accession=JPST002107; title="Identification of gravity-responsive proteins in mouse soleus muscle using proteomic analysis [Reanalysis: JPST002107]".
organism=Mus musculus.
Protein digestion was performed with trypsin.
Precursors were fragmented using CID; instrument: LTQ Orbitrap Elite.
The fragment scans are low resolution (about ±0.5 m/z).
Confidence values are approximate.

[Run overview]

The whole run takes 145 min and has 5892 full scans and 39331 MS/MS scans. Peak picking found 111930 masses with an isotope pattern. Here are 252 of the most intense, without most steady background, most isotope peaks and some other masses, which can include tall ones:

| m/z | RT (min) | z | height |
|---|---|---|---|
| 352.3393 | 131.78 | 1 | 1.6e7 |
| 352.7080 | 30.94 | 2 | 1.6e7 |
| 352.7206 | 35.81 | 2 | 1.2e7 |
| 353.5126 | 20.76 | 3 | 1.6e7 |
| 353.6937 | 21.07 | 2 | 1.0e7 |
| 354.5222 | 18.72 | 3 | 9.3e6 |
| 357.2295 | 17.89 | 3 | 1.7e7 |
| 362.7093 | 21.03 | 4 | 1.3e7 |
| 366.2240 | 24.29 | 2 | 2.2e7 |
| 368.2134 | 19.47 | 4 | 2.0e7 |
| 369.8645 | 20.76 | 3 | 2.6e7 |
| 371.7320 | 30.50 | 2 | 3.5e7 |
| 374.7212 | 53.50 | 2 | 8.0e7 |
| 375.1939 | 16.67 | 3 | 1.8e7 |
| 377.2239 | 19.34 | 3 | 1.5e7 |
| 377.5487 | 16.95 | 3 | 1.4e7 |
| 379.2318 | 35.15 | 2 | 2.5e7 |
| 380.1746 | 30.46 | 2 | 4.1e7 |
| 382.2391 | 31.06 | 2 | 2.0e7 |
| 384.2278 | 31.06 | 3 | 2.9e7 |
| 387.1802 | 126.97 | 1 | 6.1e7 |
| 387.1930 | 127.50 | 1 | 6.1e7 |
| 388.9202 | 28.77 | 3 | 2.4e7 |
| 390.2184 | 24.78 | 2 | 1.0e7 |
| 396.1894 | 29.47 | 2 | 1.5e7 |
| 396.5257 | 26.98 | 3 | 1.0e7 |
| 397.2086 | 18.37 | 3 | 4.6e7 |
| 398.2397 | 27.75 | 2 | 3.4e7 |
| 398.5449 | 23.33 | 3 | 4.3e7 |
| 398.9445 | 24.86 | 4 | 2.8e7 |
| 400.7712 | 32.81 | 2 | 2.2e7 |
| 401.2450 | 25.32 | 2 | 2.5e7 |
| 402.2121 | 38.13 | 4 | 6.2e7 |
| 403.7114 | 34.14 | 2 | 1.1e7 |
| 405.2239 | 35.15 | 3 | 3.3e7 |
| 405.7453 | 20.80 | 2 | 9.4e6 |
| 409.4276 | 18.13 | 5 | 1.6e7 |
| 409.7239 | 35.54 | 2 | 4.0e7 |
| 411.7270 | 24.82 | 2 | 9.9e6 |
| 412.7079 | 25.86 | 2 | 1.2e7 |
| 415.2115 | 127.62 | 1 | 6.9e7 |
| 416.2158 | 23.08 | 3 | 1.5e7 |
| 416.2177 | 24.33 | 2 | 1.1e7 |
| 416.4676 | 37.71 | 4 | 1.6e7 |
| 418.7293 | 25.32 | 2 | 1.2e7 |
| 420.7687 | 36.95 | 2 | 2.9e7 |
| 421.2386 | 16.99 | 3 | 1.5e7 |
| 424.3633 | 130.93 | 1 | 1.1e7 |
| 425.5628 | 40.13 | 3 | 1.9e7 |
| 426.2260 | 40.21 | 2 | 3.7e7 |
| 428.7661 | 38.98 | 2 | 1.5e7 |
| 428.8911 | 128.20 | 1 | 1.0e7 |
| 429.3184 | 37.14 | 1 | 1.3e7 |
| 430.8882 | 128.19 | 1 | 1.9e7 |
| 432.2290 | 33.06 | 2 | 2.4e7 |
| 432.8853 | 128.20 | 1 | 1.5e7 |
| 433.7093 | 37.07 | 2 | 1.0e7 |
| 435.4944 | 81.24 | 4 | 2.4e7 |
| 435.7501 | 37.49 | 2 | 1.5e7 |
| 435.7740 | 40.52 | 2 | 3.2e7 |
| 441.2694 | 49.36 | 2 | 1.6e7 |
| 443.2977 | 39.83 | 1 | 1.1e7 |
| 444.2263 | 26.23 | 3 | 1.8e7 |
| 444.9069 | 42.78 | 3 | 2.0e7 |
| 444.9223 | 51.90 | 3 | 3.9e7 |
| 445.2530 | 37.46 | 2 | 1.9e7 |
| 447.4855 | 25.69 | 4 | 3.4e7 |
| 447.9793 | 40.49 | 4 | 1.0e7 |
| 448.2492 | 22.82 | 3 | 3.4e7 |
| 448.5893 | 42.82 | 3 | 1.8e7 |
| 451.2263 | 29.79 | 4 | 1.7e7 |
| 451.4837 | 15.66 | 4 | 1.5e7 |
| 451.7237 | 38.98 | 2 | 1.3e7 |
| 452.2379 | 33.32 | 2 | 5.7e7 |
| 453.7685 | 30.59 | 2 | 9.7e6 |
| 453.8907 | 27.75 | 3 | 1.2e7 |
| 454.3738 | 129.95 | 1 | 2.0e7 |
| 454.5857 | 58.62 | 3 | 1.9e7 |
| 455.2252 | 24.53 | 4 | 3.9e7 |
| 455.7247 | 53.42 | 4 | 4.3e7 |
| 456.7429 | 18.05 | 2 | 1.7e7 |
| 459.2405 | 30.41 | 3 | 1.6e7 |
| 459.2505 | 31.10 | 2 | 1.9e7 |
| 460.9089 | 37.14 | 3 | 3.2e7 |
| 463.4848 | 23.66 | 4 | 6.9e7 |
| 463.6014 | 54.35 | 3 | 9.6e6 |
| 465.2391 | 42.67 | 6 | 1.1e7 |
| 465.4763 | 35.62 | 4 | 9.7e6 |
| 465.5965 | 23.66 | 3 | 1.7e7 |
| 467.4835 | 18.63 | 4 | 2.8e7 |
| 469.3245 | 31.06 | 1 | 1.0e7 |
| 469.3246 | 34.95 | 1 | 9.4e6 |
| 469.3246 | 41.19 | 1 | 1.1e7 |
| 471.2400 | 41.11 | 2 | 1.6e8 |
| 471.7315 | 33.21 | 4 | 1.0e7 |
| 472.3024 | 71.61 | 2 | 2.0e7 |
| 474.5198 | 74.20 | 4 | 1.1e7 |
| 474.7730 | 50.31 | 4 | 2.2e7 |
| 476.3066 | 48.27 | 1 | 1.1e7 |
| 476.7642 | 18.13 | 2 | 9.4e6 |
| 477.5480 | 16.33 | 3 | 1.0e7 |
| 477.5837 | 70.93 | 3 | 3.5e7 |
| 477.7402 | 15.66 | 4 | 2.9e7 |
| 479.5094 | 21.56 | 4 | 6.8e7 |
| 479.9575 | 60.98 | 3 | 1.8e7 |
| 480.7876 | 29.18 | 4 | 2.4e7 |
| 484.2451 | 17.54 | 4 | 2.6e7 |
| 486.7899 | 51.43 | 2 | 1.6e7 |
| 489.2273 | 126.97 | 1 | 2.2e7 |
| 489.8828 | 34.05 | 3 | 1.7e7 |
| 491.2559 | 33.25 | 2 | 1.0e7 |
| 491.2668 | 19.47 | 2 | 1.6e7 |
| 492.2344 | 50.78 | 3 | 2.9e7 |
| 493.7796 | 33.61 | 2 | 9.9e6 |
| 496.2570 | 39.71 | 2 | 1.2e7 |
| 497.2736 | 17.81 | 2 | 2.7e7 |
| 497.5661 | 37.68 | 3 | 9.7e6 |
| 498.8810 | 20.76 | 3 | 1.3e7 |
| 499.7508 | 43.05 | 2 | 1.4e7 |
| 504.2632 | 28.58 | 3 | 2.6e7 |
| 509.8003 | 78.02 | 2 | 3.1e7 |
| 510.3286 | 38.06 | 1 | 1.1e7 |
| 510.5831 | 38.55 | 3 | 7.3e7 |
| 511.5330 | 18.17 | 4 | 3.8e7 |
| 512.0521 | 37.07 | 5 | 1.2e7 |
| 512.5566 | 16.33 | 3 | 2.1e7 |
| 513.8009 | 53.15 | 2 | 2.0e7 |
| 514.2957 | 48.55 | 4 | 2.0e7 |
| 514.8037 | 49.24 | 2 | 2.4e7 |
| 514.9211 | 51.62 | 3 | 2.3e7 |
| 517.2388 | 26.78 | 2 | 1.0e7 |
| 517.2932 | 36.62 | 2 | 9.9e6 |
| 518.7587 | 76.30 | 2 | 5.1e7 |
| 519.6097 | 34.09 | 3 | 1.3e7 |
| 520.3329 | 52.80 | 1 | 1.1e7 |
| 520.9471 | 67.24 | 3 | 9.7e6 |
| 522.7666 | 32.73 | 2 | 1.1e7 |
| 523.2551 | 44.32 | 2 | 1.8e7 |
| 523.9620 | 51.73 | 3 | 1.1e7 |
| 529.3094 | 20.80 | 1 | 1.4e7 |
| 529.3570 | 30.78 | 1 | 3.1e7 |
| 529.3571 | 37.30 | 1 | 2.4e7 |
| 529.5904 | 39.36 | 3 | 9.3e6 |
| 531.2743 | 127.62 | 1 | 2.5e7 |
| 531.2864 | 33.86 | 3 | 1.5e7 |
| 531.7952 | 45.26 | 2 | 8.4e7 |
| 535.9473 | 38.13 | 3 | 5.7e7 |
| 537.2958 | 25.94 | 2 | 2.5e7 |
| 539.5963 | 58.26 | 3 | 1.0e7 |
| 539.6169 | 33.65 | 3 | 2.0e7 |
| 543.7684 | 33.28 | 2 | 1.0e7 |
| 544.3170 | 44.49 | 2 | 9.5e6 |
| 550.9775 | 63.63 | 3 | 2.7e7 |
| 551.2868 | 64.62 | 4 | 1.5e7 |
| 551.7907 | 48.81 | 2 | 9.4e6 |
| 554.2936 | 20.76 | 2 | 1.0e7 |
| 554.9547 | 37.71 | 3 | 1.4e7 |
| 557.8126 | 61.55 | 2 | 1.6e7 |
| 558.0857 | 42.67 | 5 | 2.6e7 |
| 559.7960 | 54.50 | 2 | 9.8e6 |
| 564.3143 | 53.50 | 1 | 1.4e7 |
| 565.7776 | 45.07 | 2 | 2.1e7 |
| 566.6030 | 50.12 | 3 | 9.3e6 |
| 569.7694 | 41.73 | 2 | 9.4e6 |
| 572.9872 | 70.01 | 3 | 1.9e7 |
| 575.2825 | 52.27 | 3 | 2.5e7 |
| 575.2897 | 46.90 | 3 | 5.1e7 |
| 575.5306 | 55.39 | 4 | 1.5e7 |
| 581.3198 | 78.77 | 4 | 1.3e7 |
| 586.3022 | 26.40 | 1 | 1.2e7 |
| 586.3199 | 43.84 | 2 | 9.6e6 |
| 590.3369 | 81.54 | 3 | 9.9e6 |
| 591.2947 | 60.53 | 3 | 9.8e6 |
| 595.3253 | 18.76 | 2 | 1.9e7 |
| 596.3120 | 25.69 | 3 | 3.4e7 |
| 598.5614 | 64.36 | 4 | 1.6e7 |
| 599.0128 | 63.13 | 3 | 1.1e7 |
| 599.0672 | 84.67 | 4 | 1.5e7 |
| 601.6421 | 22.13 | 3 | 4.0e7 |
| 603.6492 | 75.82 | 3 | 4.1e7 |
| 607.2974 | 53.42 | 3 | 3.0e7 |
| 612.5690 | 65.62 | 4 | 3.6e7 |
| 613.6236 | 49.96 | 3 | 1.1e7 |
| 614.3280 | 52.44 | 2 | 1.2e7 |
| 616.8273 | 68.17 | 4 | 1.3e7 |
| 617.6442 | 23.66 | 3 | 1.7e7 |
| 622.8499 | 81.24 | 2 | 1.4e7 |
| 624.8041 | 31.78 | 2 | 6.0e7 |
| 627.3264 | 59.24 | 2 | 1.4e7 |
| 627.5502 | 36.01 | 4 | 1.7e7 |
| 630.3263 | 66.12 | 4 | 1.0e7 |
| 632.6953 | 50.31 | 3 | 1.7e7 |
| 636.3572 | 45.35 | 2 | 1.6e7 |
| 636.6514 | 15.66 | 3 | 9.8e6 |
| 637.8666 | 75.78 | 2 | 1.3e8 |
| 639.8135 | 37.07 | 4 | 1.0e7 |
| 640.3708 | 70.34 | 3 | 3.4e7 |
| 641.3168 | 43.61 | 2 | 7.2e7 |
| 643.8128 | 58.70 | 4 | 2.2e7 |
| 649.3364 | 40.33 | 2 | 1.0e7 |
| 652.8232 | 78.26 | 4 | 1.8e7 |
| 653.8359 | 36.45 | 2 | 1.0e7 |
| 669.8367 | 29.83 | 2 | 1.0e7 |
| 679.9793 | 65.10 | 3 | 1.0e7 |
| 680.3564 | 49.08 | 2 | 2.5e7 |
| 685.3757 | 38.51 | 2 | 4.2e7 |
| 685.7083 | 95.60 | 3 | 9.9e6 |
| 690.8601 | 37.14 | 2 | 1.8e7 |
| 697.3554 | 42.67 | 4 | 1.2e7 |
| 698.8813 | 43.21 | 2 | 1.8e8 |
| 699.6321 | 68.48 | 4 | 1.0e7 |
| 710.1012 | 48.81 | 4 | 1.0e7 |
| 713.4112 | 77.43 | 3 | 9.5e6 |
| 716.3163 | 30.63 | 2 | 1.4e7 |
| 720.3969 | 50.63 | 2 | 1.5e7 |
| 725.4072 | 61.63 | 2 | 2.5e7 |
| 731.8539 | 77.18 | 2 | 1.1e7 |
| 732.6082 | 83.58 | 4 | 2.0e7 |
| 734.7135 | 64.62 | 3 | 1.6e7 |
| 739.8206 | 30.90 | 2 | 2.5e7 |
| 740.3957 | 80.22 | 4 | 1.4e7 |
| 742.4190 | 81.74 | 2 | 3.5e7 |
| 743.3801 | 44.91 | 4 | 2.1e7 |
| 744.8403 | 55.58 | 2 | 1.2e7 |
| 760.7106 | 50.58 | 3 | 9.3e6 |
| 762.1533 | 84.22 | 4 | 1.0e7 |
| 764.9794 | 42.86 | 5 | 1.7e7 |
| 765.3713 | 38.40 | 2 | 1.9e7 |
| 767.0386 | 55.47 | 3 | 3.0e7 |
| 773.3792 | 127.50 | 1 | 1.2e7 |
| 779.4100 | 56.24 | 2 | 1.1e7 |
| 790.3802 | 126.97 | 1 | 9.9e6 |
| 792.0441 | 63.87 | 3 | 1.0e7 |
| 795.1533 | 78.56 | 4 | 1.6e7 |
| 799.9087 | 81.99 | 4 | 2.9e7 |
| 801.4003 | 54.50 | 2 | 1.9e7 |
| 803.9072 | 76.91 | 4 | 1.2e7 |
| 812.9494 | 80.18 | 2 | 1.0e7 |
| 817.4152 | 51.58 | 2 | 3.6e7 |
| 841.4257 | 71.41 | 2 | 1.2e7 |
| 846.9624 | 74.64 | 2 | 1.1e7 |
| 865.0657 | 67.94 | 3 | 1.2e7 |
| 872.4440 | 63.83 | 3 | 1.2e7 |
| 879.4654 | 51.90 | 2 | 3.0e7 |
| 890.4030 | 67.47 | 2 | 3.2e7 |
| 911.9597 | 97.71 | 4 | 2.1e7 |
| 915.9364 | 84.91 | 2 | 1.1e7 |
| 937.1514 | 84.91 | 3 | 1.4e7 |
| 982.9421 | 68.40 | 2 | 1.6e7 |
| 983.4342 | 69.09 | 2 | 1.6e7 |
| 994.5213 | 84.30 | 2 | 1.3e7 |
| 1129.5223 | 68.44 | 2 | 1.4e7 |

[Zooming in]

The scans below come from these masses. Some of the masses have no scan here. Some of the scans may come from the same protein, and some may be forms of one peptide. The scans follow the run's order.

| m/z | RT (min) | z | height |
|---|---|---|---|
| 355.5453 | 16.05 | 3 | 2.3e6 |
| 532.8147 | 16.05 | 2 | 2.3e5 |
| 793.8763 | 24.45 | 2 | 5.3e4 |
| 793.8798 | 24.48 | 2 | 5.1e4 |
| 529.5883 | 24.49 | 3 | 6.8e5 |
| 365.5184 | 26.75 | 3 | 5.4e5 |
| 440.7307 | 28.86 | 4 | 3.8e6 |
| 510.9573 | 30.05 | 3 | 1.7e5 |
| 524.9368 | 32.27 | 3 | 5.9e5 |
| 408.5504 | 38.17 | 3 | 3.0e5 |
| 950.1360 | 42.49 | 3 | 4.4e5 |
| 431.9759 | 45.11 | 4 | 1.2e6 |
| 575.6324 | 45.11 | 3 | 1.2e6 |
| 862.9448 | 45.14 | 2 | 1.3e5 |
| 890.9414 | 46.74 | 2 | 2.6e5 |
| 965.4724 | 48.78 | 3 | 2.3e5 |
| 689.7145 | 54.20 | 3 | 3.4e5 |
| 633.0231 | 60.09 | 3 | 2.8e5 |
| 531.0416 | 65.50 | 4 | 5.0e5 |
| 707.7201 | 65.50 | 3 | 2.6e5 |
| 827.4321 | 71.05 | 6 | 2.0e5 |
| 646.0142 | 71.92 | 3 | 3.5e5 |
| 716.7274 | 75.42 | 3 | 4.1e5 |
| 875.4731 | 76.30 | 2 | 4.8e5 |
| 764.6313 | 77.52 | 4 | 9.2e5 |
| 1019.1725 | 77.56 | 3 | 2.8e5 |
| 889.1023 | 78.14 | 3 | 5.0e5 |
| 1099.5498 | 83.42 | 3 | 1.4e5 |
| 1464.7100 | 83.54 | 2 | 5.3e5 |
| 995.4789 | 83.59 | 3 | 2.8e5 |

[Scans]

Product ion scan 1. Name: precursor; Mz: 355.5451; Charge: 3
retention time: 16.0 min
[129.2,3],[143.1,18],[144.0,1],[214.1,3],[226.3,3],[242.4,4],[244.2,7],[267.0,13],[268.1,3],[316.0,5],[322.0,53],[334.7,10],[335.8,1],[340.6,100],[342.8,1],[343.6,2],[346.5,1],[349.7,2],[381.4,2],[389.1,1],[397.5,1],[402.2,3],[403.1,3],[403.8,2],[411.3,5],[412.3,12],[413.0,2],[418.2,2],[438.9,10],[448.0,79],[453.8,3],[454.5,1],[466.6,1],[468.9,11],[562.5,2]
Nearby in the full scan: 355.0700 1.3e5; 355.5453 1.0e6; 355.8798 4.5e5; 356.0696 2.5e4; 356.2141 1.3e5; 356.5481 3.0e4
Possible identities:
1. [Carbamidomethyl]-LANLSKHPK (very likely, 90%)
Fragment matches: 448.0 = y8^2, 143.1 = a1, 412.3 = y7^2, 438.9 = y8-18^2, 244.2 = y2, 411.3 = b7^2, 242.4 = b2, 214.1 = a2, 129.2 = y1-18

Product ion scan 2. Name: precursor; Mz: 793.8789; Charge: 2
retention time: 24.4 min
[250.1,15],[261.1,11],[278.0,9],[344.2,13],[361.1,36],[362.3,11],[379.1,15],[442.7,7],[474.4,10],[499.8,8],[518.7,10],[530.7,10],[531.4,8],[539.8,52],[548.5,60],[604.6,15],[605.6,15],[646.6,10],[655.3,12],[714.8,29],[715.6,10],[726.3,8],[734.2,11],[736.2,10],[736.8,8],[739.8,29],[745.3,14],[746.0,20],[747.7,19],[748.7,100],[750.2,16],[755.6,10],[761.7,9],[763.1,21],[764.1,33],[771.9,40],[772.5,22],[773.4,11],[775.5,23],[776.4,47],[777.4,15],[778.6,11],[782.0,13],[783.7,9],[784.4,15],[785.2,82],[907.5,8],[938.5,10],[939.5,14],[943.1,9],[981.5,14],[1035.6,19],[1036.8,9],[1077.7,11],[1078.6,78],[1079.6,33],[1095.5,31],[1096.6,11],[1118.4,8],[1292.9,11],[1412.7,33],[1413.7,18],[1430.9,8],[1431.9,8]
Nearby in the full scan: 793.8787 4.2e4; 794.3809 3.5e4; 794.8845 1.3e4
Possible identities:
1. [Carbamidomethyl]-GYTLPPHC[Carbamidomethyl]SRGER (very likely, 85%)
Fragment matches: 785.2 = prec-18^2, 548.5 = y9^2, 361.1 = y3, 1412.7 = b12, 764.1 = y6, 1095.5 = y9, 1413.7 = b12 13C, 250.1 = a2, 379.1 = b3, 981.5 = y8-17, 344.2 = y3-17, 655.3 = y11^2, 1096.6 = y9 13C, 474.4 = b4-18, 278.0 = b2, 499.8 = y8^2, 736.8 = y12^2

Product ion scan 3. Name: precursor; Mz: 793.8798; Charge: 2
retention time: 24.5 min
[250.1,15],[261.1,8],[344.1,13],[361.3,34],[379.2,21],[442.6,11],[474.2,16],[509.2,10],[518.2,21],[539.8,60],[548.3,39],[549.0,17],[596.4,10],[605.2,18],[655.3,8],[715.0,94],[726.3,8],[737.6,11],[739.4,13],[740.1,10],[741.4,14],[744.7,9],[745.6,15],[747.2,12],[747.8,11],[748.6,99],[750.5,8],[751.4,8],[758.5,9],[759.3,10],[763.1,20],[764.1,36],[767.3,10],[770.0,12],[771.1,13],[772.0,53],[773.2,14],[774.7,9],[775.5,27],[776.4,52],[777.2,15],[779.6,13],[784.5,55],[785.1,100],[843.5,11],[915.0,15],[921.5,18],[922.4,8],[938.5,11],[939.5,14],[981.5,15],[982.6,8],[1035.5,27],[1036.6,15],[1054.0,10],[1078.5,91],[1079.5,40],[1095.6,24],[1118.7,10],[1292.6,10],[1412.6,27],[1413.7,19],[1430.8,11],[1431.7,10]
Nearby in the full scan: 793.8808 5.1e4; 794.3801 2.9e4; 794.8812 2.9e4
Same precursor as scan 2 and at about the same time. Recurring here: that scan's b3, b12, y3, y9, y9^2 and y11^2.
Possible identities:
1. [Carbamidomethyl]-GYTLPPHC[Carbamidomethyl]SRGER (likely, 65%)
Fragment matches: 785.1 = prec-18^2, 1078.5 = y9-17, 1079.5 = y9-17 13C, 548.3 = y9^2, 361.3 = y3, 1412.6 = b12, 1095.6 = y9, 379.2 = b3, 1413.7 = b12 13C, 474.2 = b4-18, 250.1 = a2, 981.5 = y8-17, 1292.6 = y11-17, 655.3 = y11^2, 982.6 = y8-17 13C

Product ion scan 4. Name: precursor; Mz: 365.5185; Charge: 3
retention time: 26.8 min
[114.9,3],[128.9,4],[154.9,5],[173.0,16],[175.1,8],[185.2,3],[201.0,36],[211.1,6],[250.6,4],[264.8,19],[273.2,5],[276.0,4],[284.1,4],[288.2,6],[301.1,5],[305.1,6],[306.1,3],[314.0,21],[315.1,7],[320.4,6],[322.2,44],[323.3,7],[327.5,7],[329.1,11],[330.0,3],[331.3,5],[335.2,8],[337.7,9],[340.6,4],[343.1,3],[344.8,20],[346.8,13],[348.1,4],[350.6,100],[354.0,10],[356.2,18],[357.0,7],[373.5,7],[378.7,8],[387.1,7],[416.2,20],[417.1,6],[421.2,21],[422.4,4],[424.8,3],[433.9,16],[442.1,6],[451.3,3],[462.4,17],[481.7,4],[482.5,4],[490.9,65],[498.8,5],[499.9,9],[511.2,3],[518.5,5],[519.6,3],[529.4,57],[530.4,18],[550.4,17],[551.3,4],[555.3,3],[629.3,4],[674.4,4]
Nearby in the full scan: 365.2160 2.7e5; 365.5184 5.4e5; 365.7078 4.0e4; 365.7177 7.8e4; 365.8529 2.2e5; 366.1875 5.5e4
Possible identities:
1. GGNM[Carbamidomethyl]KEVFR (toss-up, 40%)
2. GGNMK[Carbamidomethyl]EVFR (long shot, 30%)
Localization is not certain.
Fragment matches (first sequence): 490.9 = y7^2, 322.2 = y2, 201.0 = a3, 421.2 = y3, 550.4 = y4, 433.9 = y6^2, 346.8 = y8^3, 329.1 = b6-17^2 or b6-18^2, 337.7 = b6^2, 378.7 = b7-17^2 or b7-18^2, 175.1 = y1, 674.4 = b6, 422.4 = y3 13C, 551.3 = y4 13C

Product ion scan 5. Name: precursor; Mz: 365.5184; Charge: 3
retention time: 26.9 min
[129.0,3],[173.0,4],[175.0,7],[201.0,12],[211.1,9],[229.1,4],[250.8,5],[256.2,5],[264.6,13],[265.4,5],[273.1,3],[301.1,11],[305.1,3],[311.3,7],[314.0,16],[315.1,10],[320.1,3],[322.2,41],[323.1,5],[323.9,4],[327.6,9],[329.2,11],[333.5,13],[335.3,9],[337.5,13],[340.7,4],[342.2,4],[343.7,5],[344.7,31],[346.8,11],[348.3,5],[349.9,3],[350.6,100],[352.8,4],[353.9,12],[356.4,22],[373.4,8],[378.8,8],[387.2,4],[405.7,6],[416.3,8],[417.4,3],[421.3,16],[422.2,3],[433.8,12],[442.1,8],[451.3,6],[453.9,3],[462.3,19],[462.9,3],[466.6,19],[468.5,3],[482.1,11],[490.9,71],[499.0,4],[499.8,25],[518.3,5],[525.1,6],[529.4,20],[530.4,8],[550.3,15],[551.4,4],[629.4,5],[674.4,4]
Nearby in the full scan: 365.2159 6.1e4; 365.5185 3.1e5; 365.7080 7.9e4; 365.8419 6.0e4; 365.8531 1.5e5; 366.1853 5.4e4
Possible identities:
1. GGNMK[Carbamidomethyl]EVFR (toss-up, 40%)
2. GGNM[Carbamidomethyl]KEVFR (long shot, 30%)
Localization is not certain.
Fragment matches (first sequence): 490.9 = y7^2, 322.2 = y2, 421.3 = y3, 550.3 = y4, 433.8 = y6^2, 201.0 = a3, 346.8 = y8^3, 211.1 = b3-18 or y3^2, 175.0 = y1, 229.1 = b3, 551.4 = y4 13C, 674.4 = b6, 422.2 = y3 13C

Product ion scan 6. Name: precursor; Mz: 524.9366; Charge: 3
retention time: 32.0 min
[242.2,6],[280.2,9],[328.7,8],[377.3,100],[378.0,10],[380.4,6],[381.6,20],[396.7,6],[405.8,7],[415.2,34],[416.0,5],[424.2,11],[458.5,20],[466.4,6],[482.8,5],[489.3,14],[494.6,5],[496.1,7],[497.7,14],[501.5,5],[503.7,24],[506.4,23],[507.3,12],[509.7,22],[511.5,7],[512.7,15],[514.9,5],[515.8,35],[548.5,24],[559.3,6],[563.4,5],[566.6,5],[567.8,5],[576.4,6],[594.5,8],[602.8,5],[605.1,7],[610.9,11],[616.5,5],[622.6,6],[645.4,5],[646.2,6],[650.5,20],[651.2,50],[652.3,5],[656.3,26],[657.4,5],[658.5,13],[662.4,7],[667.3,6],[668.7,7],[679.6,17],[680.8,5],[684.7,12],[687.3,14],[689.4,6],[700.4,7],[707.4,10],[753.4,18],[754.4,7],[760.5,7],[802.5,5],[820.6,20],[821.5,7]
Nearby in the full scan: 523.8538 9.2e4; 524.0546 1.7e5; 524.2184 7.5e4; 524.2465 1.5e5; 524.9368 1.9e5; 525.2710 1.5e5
Possible identities: unassigned

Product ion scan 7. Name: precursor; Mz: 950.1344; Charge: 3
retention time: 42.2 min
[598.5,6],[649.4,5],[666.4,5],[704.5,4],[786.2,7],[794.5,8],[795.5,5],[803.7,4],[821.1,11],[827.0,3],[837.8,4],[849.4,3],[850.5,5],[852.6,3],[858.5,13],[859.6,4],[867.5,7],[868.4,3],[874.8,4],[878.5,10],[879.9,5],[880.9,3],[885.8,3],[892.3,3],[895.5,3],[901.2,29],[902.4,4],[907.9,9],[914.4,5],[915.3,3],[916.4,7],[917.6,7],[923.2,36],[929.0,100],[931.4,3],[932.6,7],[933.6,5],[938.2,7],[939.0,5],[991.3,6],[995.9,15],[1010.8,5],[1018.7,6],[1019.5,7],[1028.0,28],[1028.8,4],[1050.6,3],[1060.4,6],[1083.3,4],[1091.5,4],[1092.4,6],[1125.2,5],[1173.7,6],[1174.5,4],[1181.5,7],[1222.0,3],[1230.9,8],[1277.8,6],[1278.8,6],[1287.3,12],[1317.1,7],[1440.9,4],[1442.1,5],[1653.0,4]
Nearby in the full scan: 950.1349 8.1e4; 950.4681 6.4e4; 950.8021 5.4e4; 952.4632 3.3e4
Possible identities:
1. FKLNYKPQEEYPDLSKHN[Deamidated]NHM[Oxidation]AK (long shot, 30%)
2. FKLNYKPQEEYPDLSKHNN[Deamidated]HM[Oxidation]AK (long shot, 30%)
3. FKLNYKPQEEYPDLSKHNNHM[Oxidation]AK selected as M+1 (long shot, 10%)
4. FKLNYKPQ[Deamidated]EEYPDLSKHNNHM[Oxidation]AK (long shot, 5%)
Fragment matches (first sequence): 901.2 = y22^3, 1028.0 = y17^2, 858.5 = y21^3, 1287.3 = y21^2, 821.1 = y20^3, 794.5 = b6, 1230.9 = y20^2, 1173.7 = y19^2, 666.4 = b5, 649.4 = b5-17, 795.5 = b6 13C, 1440.9 = b11, 827.0 = b13^2

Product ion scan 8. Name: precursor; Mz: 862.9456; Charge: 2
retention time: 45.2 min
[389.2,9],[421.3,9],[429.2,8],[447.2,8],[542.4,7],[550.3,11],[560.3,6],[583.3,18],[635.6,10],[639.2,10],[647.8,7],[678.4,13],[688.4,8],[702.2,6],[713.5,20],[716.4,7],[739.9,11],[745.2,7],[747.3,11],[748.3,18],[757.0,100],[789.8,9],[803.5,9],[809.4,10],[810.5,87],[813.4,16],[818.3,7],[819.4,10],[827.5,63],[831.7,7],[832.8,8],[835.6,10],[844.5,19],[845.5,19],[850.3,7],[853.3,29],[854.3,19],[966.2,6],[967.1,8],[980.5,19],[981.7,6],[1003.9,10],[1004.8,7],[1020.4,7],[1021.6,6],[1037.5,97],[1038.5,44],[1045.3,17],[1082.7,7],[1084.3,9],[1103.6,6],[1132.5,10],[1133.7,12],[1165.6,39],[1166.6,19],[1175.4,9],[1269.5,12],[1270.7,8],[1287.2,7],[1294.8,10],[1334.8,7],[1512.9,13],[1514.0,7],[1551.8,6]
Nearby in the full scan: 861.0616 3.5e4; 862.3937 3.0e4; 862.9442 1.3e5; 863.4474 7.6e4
Possible identities:
1. VISMEKGGNMKEVFR (near certain, 99%)
Fragment matches: 757.0 = y13^2, 1037.5 = y9, 1038.5 = y9 13C, 1165.6 = y10, 713.5 = y12^2, 980.5 = y8, 1166.6 = y10 13C, 583.3 = y10^2, 813.4 = y14^2, 678.4 = y5, 550.3 = y4, 809.4 = y6, 1294.8 = y11, 421.3 = y3, 1175.4 = b11, 688.4 = b6, 647.8 = y11^2, 745.2 = b7, 1020.4 = y9-17, 560.3 = b5

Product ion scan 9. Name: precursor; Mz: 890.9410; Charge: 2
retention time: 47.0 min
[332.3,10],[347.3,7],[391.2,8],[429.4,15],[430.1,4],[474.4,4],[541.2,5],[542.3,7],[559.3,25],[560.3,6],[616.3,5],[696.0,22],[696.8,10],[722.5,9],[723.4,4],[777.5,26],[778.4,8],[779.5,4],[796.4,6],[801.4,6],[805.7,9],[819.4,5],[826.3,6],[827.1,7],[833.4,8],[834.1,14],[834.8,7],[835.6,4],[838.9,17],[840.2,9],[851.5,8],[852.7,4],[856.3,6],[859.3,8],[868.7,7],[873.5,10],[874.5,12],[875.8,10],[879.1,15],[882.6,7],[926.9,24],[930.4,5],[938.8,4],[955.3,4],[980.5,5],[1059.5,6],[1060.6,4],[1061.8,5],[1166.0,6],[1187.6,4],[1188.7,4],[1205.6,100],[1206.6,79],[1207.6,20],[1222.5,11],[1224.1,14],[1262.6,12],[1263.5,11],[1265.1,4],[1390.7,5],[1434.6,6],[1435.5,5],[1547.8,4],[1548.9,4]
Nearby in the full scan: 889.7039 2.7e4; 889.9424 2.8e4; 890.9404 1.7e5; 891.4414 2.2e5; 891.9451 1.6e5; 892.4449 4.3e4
Possible identities: unidentified

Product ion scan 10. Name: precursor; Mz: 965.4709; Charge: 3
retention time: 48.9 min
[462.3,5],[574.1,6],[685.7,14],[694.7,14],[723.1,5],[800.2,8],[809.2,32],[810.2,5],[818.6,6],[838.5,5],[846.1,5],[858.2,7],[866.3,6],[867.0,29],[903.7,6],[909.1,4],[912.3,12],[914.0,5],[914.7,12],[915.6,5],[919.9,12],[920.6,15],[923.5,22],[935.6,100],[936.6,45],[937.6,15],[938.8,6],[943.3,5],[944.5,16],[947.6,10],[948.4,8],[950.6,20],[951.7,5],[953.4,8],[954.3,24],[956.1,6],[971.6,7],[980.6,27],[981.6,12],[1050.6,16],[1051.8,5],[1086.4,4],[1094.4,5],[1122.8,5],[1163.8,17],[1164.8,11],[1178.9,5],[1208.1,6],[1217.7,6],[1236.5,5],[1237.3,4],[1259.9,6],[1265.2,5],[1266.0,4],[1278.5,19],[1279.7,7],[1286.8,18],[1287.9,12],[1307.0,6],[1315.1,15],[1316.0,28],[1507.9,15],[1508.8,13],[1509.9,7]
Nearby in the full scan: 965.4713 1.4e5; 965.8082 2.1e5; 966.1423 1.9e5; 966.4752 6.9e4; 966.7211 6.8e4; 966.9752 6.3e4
Possible identities: unidentified

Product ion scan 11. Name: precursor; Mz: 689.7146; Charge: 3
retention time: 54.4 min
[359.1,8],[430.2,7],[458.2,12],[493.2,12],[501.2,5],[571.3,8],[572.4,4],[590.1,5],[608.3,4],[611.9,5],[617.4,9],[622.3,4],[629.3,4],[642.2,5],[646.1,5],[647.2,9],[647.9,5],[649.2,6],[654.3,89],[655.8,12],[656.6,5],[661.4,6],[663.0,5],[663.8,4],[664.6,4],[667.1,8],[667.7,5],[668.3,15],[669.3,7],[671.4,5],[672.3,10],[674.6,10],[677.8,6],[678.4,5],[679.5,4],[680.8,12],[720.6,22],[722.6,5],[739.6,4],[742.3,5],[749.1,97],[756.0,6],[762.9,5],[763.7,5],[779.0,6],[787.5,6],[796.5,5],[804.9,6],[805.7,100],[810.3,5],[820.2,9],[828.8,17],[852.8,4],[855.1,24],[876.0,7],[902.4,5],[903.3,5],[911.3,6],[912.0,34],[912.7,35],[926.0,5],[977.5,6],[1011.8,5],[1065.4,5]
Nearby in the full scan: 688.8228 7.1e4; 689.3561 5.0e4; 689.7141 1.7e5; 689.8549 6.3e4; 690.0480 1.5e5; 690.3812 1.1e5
Possible identities:
1. IMNVIGEPIDERGPIK[Carbamidomethyl]TK (long shot, 25%)
2. IMNVIGEPIDE[Carbamidomethyl]RGPIKTK (long shot, 10%)
Localization is not certain.
Fragment matches (first sequence): 805.7 = y14^2, 749.1 = y13^2, 912.0 = y16^2, 855.1 = y15^2, 720.6 = y12^2, 493.2 = y8^2, 458.2 = b4, 655.8 = y11^2, 647.2 = y11-18^2 or y11-17^2, 571.3 = b5, 359.1 = b3, 977.5 = y17^2

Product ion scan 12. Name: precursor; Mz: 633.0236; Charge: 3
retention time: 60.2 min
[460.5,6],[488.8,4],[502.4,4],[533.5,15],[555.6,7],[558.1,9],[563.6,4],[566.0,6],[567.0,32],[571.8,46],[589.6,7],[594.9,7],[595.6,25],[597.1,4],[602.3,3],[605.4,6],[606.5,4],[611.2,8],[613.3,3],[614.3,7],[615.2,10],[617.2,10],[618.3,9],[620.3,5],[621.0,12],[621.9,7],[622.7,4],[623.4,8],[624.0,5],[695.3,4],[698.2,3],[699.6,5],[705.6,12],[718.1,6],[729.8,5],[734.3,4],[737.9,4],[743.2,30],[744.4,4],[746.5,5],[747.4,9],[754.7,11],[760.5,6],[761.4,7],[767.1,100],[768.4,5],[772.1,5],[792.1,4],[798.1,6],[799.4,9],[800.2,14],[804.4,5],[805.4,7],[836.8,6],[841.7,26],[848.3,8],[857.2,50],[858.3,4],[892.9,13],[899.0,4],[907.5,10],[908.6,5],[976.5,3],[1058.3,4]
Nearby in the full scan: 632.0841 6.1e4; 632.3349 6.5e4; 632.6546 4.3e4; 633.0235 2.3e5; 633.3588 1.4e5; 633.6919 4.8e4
Possible identities:
1. LAN[Deamidated]LSKHPKFEEILTR (likely, 80%)
Fragment matches: 857.2 = y14^2, 571.8 = y14^3, 567.0 = y9^2, 743.2 = y12^2, 595.6 = y15^3, 533.5 = y13^3, 892.9 = y15^2, 907.5 = y7, 799.4 = y13^2, 747.4 = b7-18, 760.5 = y6, 908.6 = y7 13C, 502.4 = y4

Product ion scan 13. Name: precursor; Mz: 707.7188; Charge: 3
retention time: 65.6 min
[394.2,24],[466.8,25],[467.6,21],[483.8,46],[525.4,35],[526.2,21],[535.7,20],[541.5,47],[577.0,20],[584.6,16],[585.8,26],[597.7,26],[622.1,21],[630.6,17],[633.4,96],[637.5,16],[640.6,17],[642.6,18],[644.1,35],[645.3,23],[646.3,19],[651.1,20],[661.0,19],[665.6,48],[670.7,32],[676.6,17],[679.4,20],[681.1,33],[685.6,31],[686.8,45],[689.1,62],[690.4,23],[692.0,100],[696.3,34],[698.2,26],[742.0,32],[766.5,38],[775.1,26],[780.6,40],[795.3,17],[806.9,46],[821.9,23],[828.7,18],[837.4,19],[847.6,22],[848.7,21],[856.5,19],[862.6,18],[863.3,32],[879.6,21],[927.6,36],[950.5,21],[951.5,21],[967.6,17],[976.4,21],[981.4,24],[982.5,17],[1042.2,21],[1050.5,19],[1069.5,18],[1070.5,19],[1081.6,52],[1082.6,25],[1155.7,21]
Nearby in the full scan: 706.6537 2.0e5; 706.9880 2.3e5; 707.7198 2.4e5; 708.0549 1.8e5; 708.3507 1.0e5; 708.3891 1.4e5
Possible identities:
1. AVEKLSVEALN[Deamidated]SLTGEFKGK (very likely, 95%)
Fragment matches: 633.4 = y12^2, 1081.6 = y10, 665.6 = y6, 541.5 = b5 or y10^2, 766.5 = y7, 927.6 = b9, 698.2 = y13^2, 1082.6 = y10 13C, 821.9 = b16^2, 847.6 = y16^2, 976.4 = y18^2, 879.6 = y8, 1155.7 = b11, 622.1 = b12^2, 856.5 = b8, 862.6 = y8-17

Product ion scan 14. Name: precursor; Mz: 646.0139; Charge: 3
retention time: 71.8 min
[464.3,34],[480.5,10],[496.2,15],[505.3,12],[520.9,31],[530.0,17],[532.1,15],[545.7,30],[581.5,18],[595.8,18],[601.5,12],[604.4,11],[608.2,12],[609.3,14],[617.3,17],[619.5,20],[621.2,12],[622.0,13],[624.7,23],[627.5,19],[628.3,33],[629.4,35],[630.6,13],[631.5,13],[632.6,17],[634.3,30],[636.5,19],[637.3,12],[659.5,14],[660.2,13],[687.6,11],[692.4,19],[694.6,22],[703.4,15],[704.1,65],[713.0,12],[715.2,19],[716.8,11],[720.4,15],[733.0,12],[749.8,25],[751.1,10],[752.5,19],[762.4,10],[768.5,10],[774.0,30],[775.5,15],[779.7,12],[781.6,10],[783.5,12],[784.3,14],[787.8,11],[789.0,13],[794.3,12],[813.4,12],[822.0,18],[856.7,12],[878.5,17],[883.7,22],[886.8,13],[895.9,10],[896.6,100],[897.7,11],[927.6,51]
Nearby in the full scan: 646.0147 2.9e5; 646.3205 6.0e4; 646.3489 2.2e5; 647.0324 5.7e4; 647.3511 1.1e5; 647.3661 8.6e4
Compared with scan 13, the neutral mass is about 185.11 Da lighter. The peaks in common include that scan's b8, b9, b12^2 and b16^2. Shifted by that mass, divided by the ion's charge: that scan's y6 to 480.5 (y4 here), y7 to 581.5 (y5 here), y8 to 694.6 (y6 here), y10 to 896.6 (y8 here), y18^2 to 883.7 (y16^2 here).
Possible identities:
1. AVEKLSVEALN[Deamidated]SLTGEFK (near certain, 98%)
Fragment matches: 896.6 = y8, 927.6 = b9, 464.3 = b9^2, 628.3 = b6, 520.9 = b10^2, 883.7 = y16^2, 694.6 = y6, 581.5 = y5, 822.0 = b16^2, 622.0 = b12^2, 505.3 = y9^2, 856.7 = b8, 897.7 = y8 13C, 480.5 = y4, 781.6 = y7

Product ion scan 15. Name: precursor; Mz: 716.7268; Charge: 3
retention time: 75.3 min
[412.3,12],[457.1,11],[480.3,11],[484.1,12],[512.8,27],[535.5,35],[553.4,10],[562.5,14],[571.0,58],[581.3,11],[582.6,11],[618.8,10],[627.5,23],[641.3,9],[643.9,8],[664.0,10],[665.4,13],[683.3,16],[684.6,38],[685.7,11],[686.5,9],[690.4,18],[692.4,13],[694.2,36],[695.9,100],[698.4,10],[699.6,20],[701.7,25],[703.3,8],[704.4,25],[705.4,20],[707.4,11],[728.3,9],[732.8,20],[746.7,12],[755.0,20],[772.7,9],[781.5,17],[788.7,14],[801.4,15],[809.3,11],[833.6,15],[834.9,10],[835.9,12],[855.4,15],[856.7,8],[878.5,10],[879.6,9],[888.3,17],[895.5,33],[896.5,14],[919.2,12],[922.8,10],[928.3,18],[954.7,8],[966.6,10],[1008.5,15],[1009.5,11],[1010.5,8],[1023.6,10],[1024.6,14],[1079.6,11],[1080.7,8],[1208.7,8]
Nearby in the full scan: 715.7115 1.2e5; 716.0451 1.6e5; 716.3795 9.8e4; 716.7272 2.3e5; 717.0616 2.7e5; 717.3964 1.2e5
Possible identities:
1. [Carbamidomethyl]-RAVEKLSVEALNSLTGEFK (toss-up, 45%)
2. RAVEK[Carbamidomethyl]LSVEALNSLTGEFK (long shot, 15%)
3. RAVE[Carbamidomethyl]KLSVEALNSLTGEFK (long shot, 10%)
Localization is not certain.
Fragment matches (first sequence): 571.0 = b10^2, 684.6 = b12^2, 694.2 = y6, 535.5 = b9^2, 895.5 = y8, 627.5 = b11^2, 928.3 = b17^2, 781.5 = y7, 1008.5 = y9, 896.5 = y8 13C, 480.3 = y4, 1079.6 = y10, 1009.5 = y9 13C, 581.3 = y5, 641.3 = b5, 1208.7 = y11, 1080.7 = y10 13C

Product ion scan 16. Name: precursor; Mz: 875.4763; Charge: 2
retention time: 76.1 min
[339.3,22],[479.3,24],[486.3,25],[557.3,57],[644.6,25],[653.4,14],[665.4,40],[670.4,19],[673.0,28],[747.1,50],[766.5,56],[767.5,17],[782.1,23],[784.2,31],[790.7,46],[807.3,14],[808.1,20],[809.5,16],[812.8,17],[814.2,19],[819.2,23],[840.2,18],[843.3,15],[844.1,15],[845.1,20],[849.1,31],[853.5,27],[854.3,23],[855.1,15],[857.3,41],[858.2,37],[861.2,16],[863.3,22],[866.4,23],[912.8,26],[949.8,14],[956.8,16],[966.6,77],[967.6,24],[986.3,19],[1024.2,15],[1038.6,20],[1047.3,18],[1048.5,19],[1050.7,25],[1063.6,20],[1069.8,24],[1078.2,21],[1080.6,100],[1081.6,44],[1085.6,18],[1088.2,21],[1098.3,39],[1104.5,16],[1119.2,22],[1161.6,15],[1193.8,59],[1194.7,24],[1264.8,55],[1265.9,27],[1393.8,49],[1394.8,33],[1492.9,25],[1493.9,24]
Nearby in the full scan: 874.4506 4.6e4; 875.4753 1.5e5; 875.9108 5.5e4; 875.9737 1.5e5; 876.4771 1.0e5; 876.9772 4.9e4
Compared with scan 13, the neutral mass is about 371.20 Da lighter. Shared peaks include scan 13's y6 and y7. Shifted by that mass, divided by the ion's charge: scan 13's y18^2 to 790.7 (y15^2 here).
Possible identities:
1. [Carbamidomethyl]-LSVEALNSLTGEFKGK (toss-up, 55%)
Fragment matches: 1080.6 = y10, 966.6 = y9, 1193.8 = y11, 557.3 = b5, 766.5 = y7, 1264.8 = y12, 747.1 = y14^2, 1393.8 = y13, 790.7 = y15^2, 1081.6 = y10 13C, 665.4 = y6, 1394.8 = y13 13C, 1265.9 = y12 13C, 853.5 = b8-18, 1492.9 = y14, 486.3 = b4, 1493.9 = y14 13C, 1194.7 = y11 13C, 479.3 = y4, 866.4 = prec-18^2, 339.3 = b3-18, 1063.6 = y10-17, 670.4 = b6, 1085.6 = b10

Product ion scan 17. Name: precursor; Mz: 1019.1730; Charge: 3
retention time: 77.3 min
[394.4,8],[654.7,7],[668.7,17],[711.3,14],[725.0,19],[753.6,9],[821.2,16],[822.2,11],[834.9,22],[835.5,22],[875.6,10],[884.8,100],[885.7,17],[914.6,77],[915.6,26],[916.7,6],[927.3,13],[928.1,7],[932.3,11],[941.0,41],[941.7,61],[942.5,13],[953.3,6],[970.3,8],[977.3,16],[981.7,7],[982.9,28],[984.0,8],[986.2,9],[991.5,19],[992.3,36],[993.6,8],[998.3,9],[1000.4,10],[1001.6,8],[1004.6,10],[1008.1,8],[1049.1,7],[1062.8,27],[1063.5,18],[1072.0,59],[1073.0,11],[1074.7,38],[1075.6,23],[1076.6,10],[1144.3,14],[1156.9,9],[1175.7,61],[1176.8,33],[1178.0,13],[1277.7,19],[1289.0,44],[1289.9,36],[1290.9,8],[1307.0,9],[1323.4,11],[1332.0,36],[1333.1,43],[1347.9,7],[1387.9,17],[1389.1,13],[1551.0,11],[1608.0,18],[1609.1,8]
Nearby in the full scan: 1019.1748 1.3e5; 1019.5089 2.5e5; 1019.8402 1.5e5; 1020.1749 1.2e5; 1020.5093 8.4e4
Possible identities:
1. KAGHPFMWNEHLGYVLTC[Carbamidomethyl]PSNLGTGLR (very likely, 90%)
Fragment matches: 884.8 = b15^2, 914.6 = y9, 1175.7 = y11, 1072.0 = b18^2, 1289.0 = y12, 941.0 = b16^2, 1074.7 = y10, 1332.0 = y23^2, 1289.9 = y12 13C, 1176.8 = y11 13C, 1062.8 = b18-18^2, 915.6 = y9 13C, 1075.6 = y10 13C, 834.9 = b14^2, 725.0 = b12^2, 991.5 = b17^2, 1608.0 = y15, 668.7 = b11^2, 1387.9 = y13, 1144.3 = y20^2, 1389.1 = y13 13C, 1551.0 = y14, 932.3 = b16-18^2, 875.6 = b15-18^2, 753.6 = b13^2, 1609.1 = y15 13C, 394.4 = b4

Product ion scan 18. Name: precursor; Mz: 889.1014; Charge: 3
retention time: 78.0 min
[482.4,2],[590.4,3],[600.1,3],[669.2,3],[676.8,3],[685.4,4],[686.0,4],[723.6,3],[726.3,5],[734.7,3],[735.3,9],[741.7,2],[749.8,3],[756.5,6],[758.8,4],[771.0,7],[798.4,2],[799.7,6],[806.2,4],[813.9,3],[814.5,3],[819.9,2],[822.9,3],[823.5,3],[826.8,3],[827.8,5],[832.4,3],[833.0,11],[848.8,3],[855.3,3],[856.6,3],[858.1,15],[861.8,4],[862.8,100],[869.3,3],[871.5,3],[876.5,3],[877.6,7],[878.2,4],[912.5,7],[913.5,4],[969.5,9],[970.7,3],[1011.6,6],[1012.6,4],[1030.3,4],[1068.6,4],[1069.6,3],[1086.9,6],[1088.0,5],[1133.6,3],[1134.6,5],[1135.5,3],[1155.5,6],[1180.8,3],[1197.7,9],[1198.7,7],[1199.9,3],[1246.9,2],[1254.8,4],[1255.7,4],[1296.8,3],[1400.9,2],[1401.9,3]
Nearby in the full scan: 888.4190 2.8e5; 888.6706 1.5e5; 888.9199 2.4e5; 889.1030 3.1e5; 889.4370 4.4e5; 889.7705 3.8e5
Possible identities: no peptide assigned

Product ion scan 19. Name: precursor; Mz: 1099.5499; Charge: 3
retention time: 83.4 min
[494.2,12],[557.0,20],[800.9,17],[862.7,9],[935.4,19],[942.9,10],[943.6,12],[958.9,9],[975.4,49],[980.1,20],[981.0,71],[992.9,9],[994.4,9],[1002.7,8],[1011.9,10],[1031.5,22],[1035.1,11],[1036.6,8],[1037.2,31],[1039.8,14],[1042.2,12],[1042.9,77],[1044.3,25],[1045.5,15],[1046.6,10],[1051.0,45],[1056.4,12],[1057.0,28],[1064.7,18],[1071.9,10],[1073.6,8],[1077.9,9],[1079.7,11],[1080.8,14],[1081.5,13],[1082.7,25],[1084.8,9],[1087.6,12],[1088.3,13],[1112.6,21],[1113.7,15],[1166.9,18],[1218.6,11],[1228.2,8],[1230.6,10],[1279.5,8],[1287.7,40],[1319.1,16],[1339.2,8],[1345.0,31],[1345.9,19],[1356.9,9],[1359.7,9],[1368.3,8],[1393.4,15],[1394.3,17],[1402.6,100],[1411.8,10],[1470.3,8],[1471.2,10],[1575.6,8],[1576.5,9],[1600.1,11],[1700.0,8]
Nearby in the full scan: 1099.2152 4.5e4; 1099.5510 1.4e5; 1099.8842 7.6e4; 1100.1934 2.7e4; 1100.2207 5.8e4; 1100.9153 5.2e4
Possible identities:
1. GIWHNDNKSFLVWVN[Deamidated]EEDHLRVISMEK (likely, 75%)
Fragment matches: 1402.6 = y23^2 or b23^2, 1042.9 = y25^3, 981.0 = y24^3, 975.4 = y8, 1051.0 = b26^3, 1287.7 = y21^2, 1345.0 = y22^2, 1112.6 = y9, 557.0 = y9^2, 935.4 = y23^3 or b23^3, 1166.9 = y19^2, 800.9 = y13^2, 1113.7 = y9 13C, 1393.4 = b23-18^2 or y23-18^2, 1080.8 = y26^3, 943.6 = y15^2, 494.2 = y4 or b4, 1471.2 = y24^2, 1411.8 = b12, 1230.6 = y20^2, 992.9 = y16^2, 862.7 = y7, 1356.9 = y11, 1700.0 = y14

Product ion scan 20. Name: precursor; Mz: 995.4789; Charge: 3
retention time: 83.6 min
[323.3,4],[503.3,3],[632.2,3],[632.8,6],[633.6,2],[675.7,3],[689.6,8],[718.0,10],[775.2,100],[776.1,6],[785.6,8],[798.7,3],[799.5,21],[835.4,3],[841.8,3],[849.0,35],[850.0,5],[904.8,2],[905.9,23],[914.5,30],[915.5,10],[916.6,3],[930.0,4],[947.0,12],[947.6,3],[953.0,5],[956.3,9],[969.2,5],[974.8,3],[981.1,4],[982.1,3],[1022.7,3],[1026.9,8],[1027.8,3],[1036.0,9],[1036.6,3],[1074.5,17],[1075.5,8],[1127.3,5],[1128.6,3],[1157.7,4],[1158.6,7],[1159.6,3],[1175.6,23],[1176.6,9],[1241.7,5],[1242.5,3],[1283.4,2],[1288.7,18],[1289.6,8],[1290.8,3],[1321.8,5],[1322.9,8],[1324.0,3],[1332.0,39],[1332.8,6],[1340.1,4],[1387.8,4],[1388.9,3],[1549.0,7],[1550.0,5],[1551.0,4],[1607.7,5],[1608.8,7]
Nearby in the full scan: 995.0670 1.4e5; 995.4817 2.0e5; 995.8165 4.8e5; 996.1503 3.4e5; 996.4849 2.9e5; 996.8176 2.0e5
Possible identities:
1. AGH[Carbamidomethyl]PFMWNEHLGYVLTC[Carbamidomethyl]PSNLGTGLR (long shot, 20%)
2. [Carbamidomethyl]-AGHPFMWNEHLGYVLTC[Carbamidomethyl]PSNLGTGLR (long shot, 15%)
Localization is not certain.
Fragment matches (first sequence): 1332.0 = y23^2, 849.0 = b14^2, 914.5 = y9, 905.9 = b15^2, 1175.6 = y11, 799.5 = b13^2 or y8-18, 1288.7 = y12, 1074.5 = y10, 947.0 = b16-18^2 or y24-18^3, 718.0 = b12^2, 915.5 = y9 13C, 1176.6 = y11 13C, 956.3 = b16^2, 1036.0 = b17^2, 1026.9 = b17-18^2, 1289.6 = y12 13C, 689.6 = b11^2, 1322.9 = y23-18^2, 1075.5 = y10 13C, 1158.6 = y11-17, 632.8 = b10^2, 1607.7 = y15, 1127.3 = b9, 1241.7 = b21^2, 1387.8 = y13, 1157.7 = y11-18, 323.3 = b3, 503.3 = y5, 1159.6 = y11-17 13C, 1388.9 = y13 13C, 1283.4 = y22^2

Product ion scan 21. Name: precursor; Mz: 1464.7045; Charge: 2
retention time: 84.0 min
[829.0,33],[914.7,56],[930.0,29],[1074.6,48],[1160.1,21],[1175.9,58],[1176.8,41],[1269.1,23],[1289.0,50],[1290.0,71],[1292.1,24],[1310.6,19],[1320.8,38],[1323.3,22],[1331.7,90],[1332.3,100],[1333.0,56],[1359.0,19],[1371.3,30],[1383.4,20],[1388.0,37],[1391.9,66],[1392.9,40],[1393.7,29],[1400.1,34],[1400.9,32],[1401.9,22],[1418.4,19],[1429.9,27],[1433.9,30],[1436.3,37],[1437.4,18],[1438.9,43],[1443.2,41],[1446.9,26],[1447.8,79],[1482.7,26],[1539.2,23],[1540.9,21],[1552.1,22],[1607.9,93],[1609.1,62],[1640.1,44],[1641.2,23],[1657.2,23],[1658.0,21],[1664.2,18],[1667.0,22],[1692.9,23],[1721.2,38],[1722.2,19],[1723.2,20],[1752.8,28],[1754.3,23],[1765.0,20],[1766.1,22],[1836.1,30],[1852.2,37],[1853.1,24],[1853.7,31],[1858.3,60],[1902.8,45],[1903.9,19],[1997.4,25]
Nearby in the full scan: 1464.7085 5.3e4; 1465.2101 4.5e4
Possible identities:
1. AGHPFMWNEHLGYVLTC[Carbamidomethyl]PSNLGTGLR selected as M+1 (very likely, 90%)
Fragment matches: 1607.9 = y15, 1858.3 = y17, 1175.9 = y11, 914.7 = y9, 1289.0 = y12, 1074.6 = y10, 1640.1 = b14, 1176.8 = y11 13C, 1320.8 = b11, 1721.2 = y16, 1388.0 = y13, 1836.1 = b16-18, 1641.2 = b14 13C, 1540.9 = b13, 1722.2 = y16 13C

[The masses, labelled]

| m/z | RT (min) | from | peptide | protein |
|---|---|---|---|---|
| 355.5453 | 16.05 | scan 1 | [Carbamidomethyl]-LANLSKHPK | Ckm |
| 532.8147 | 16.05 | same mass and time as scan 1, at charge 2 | [Carbamidomethyl]-LANLSKHPK | Ckm |
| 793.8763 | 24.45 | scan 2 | [Carbamidomethyl]-GYTLPPHC[Carbamidomethyl]SRGER | Ckm |
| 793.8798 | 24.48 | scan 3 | [Carbamidomethyl]-GYTLPPHC[Carbamidomethyl]SRGER (uncertain) | Ckm, if the peptide is right |
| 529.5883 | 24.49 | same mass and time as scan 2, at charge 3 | [Carbamidomethyl]-GYTLPPHC[Carbamidomethyl]SRGER | Ckm |
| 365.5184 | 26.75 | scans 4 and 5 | GGNM[Carbamidomethyl]KEVFR (only a guess) | Ckm, if the peptide is right |
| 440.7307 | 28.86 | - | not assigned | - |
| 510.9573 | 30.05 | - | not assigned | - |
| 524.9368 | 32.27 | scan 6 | not assigned | - |
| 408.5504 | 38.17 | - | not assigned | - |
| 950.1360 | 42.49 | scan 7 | FKLNYKPQEEYPDLSKHN[Deamidated]NHM[Oxidation]AK (modification uncertain) | Ckm |
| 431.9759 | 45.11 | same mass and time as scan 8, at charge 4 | VISMEKGGNMKEVFR | Ckm |
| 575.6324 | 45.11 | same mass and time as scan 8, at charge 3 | VISMEKGGNMKEVFR | Ckm |
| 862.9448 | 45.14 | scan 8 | VISMEKGGNMKEVFR | Ckm |
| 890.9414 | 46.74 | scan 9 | not assigned | - |
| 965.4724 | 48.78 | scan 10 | not assigned | - |
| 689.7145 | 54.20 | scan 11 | IMNVIGEPIDERGPIK[Carbamidomethyl]TK (only a guess) | Atp5f1b, if the peptide is right |
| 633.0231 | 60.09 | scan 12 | LAN[Deamidated]LSKHPKFEEILTR (uncertain) | Ckm, if the peptide is right |
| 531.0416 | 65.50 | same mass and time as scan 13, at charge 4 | AVEKLSVEALN[Deamidated]SLTGEFKGK | Ckm |
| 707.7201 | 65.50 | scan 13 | AVEKLSVEALN[Deamidated]SLTGEFKGK | Ckm |
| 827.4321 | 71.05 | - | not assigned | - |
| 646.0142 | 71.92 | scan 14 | AVEKLSVEALN[Deamidated]SLTGEFK | Ckm |
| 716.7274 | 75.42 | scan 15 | [Carbamidomethyl]-RAVEKLSVEALNSLTGEFK (only a guess) | Ckm, if the peptide is right |
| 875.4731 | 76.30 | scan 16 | [Carbamidomethyl]-LSVEALNSLTGEFKGK (uncertain) | Ckm, if the peptide is right |
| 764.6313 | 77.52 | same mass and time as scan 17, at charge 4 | KAGHPFMWNEHLGYVLTC[Carbamidomethyl]PSNLGTGLR | Ckm |
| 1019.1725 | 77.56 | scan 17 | KAGHPFMWNEHLGYVLTC[Carbamidomethyl]PSNLGTGLR | Ckm |
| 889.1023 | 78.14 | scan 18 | not assigned | - |
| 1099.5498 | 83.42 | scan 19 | GIWHNDNKSFLVWVN[Deamidated]EEDHLRVISMEK (uncertain) | Ckm, if the peptide is right |
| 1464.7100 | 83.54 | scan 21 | AGHPFMWNEHLGYVLTC[Carbamidomethyl]PSNLGTGLR selected as M+1 | Ckm |
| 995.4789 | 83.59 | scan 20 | AGH[Carbamidomethyl]PFMWNEHLGYVLTC[Carbamidomethyl]PSNLGTGLR (only a guess) | Ckm, if the peptide is right |

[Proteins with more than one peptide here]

- Scans 1, 2, 7, 8, 13, 14, 17 and 21: 8 peptides of Creatine kinase M-type (Ckm, P07310). These scans cover residues 10-32, 139-151, 153-172, 237-251, 266-292 and 299-307 of its 381 residues. Scans 3, 4, 5, 12, 15, 16, 19 and 20 may belong here too.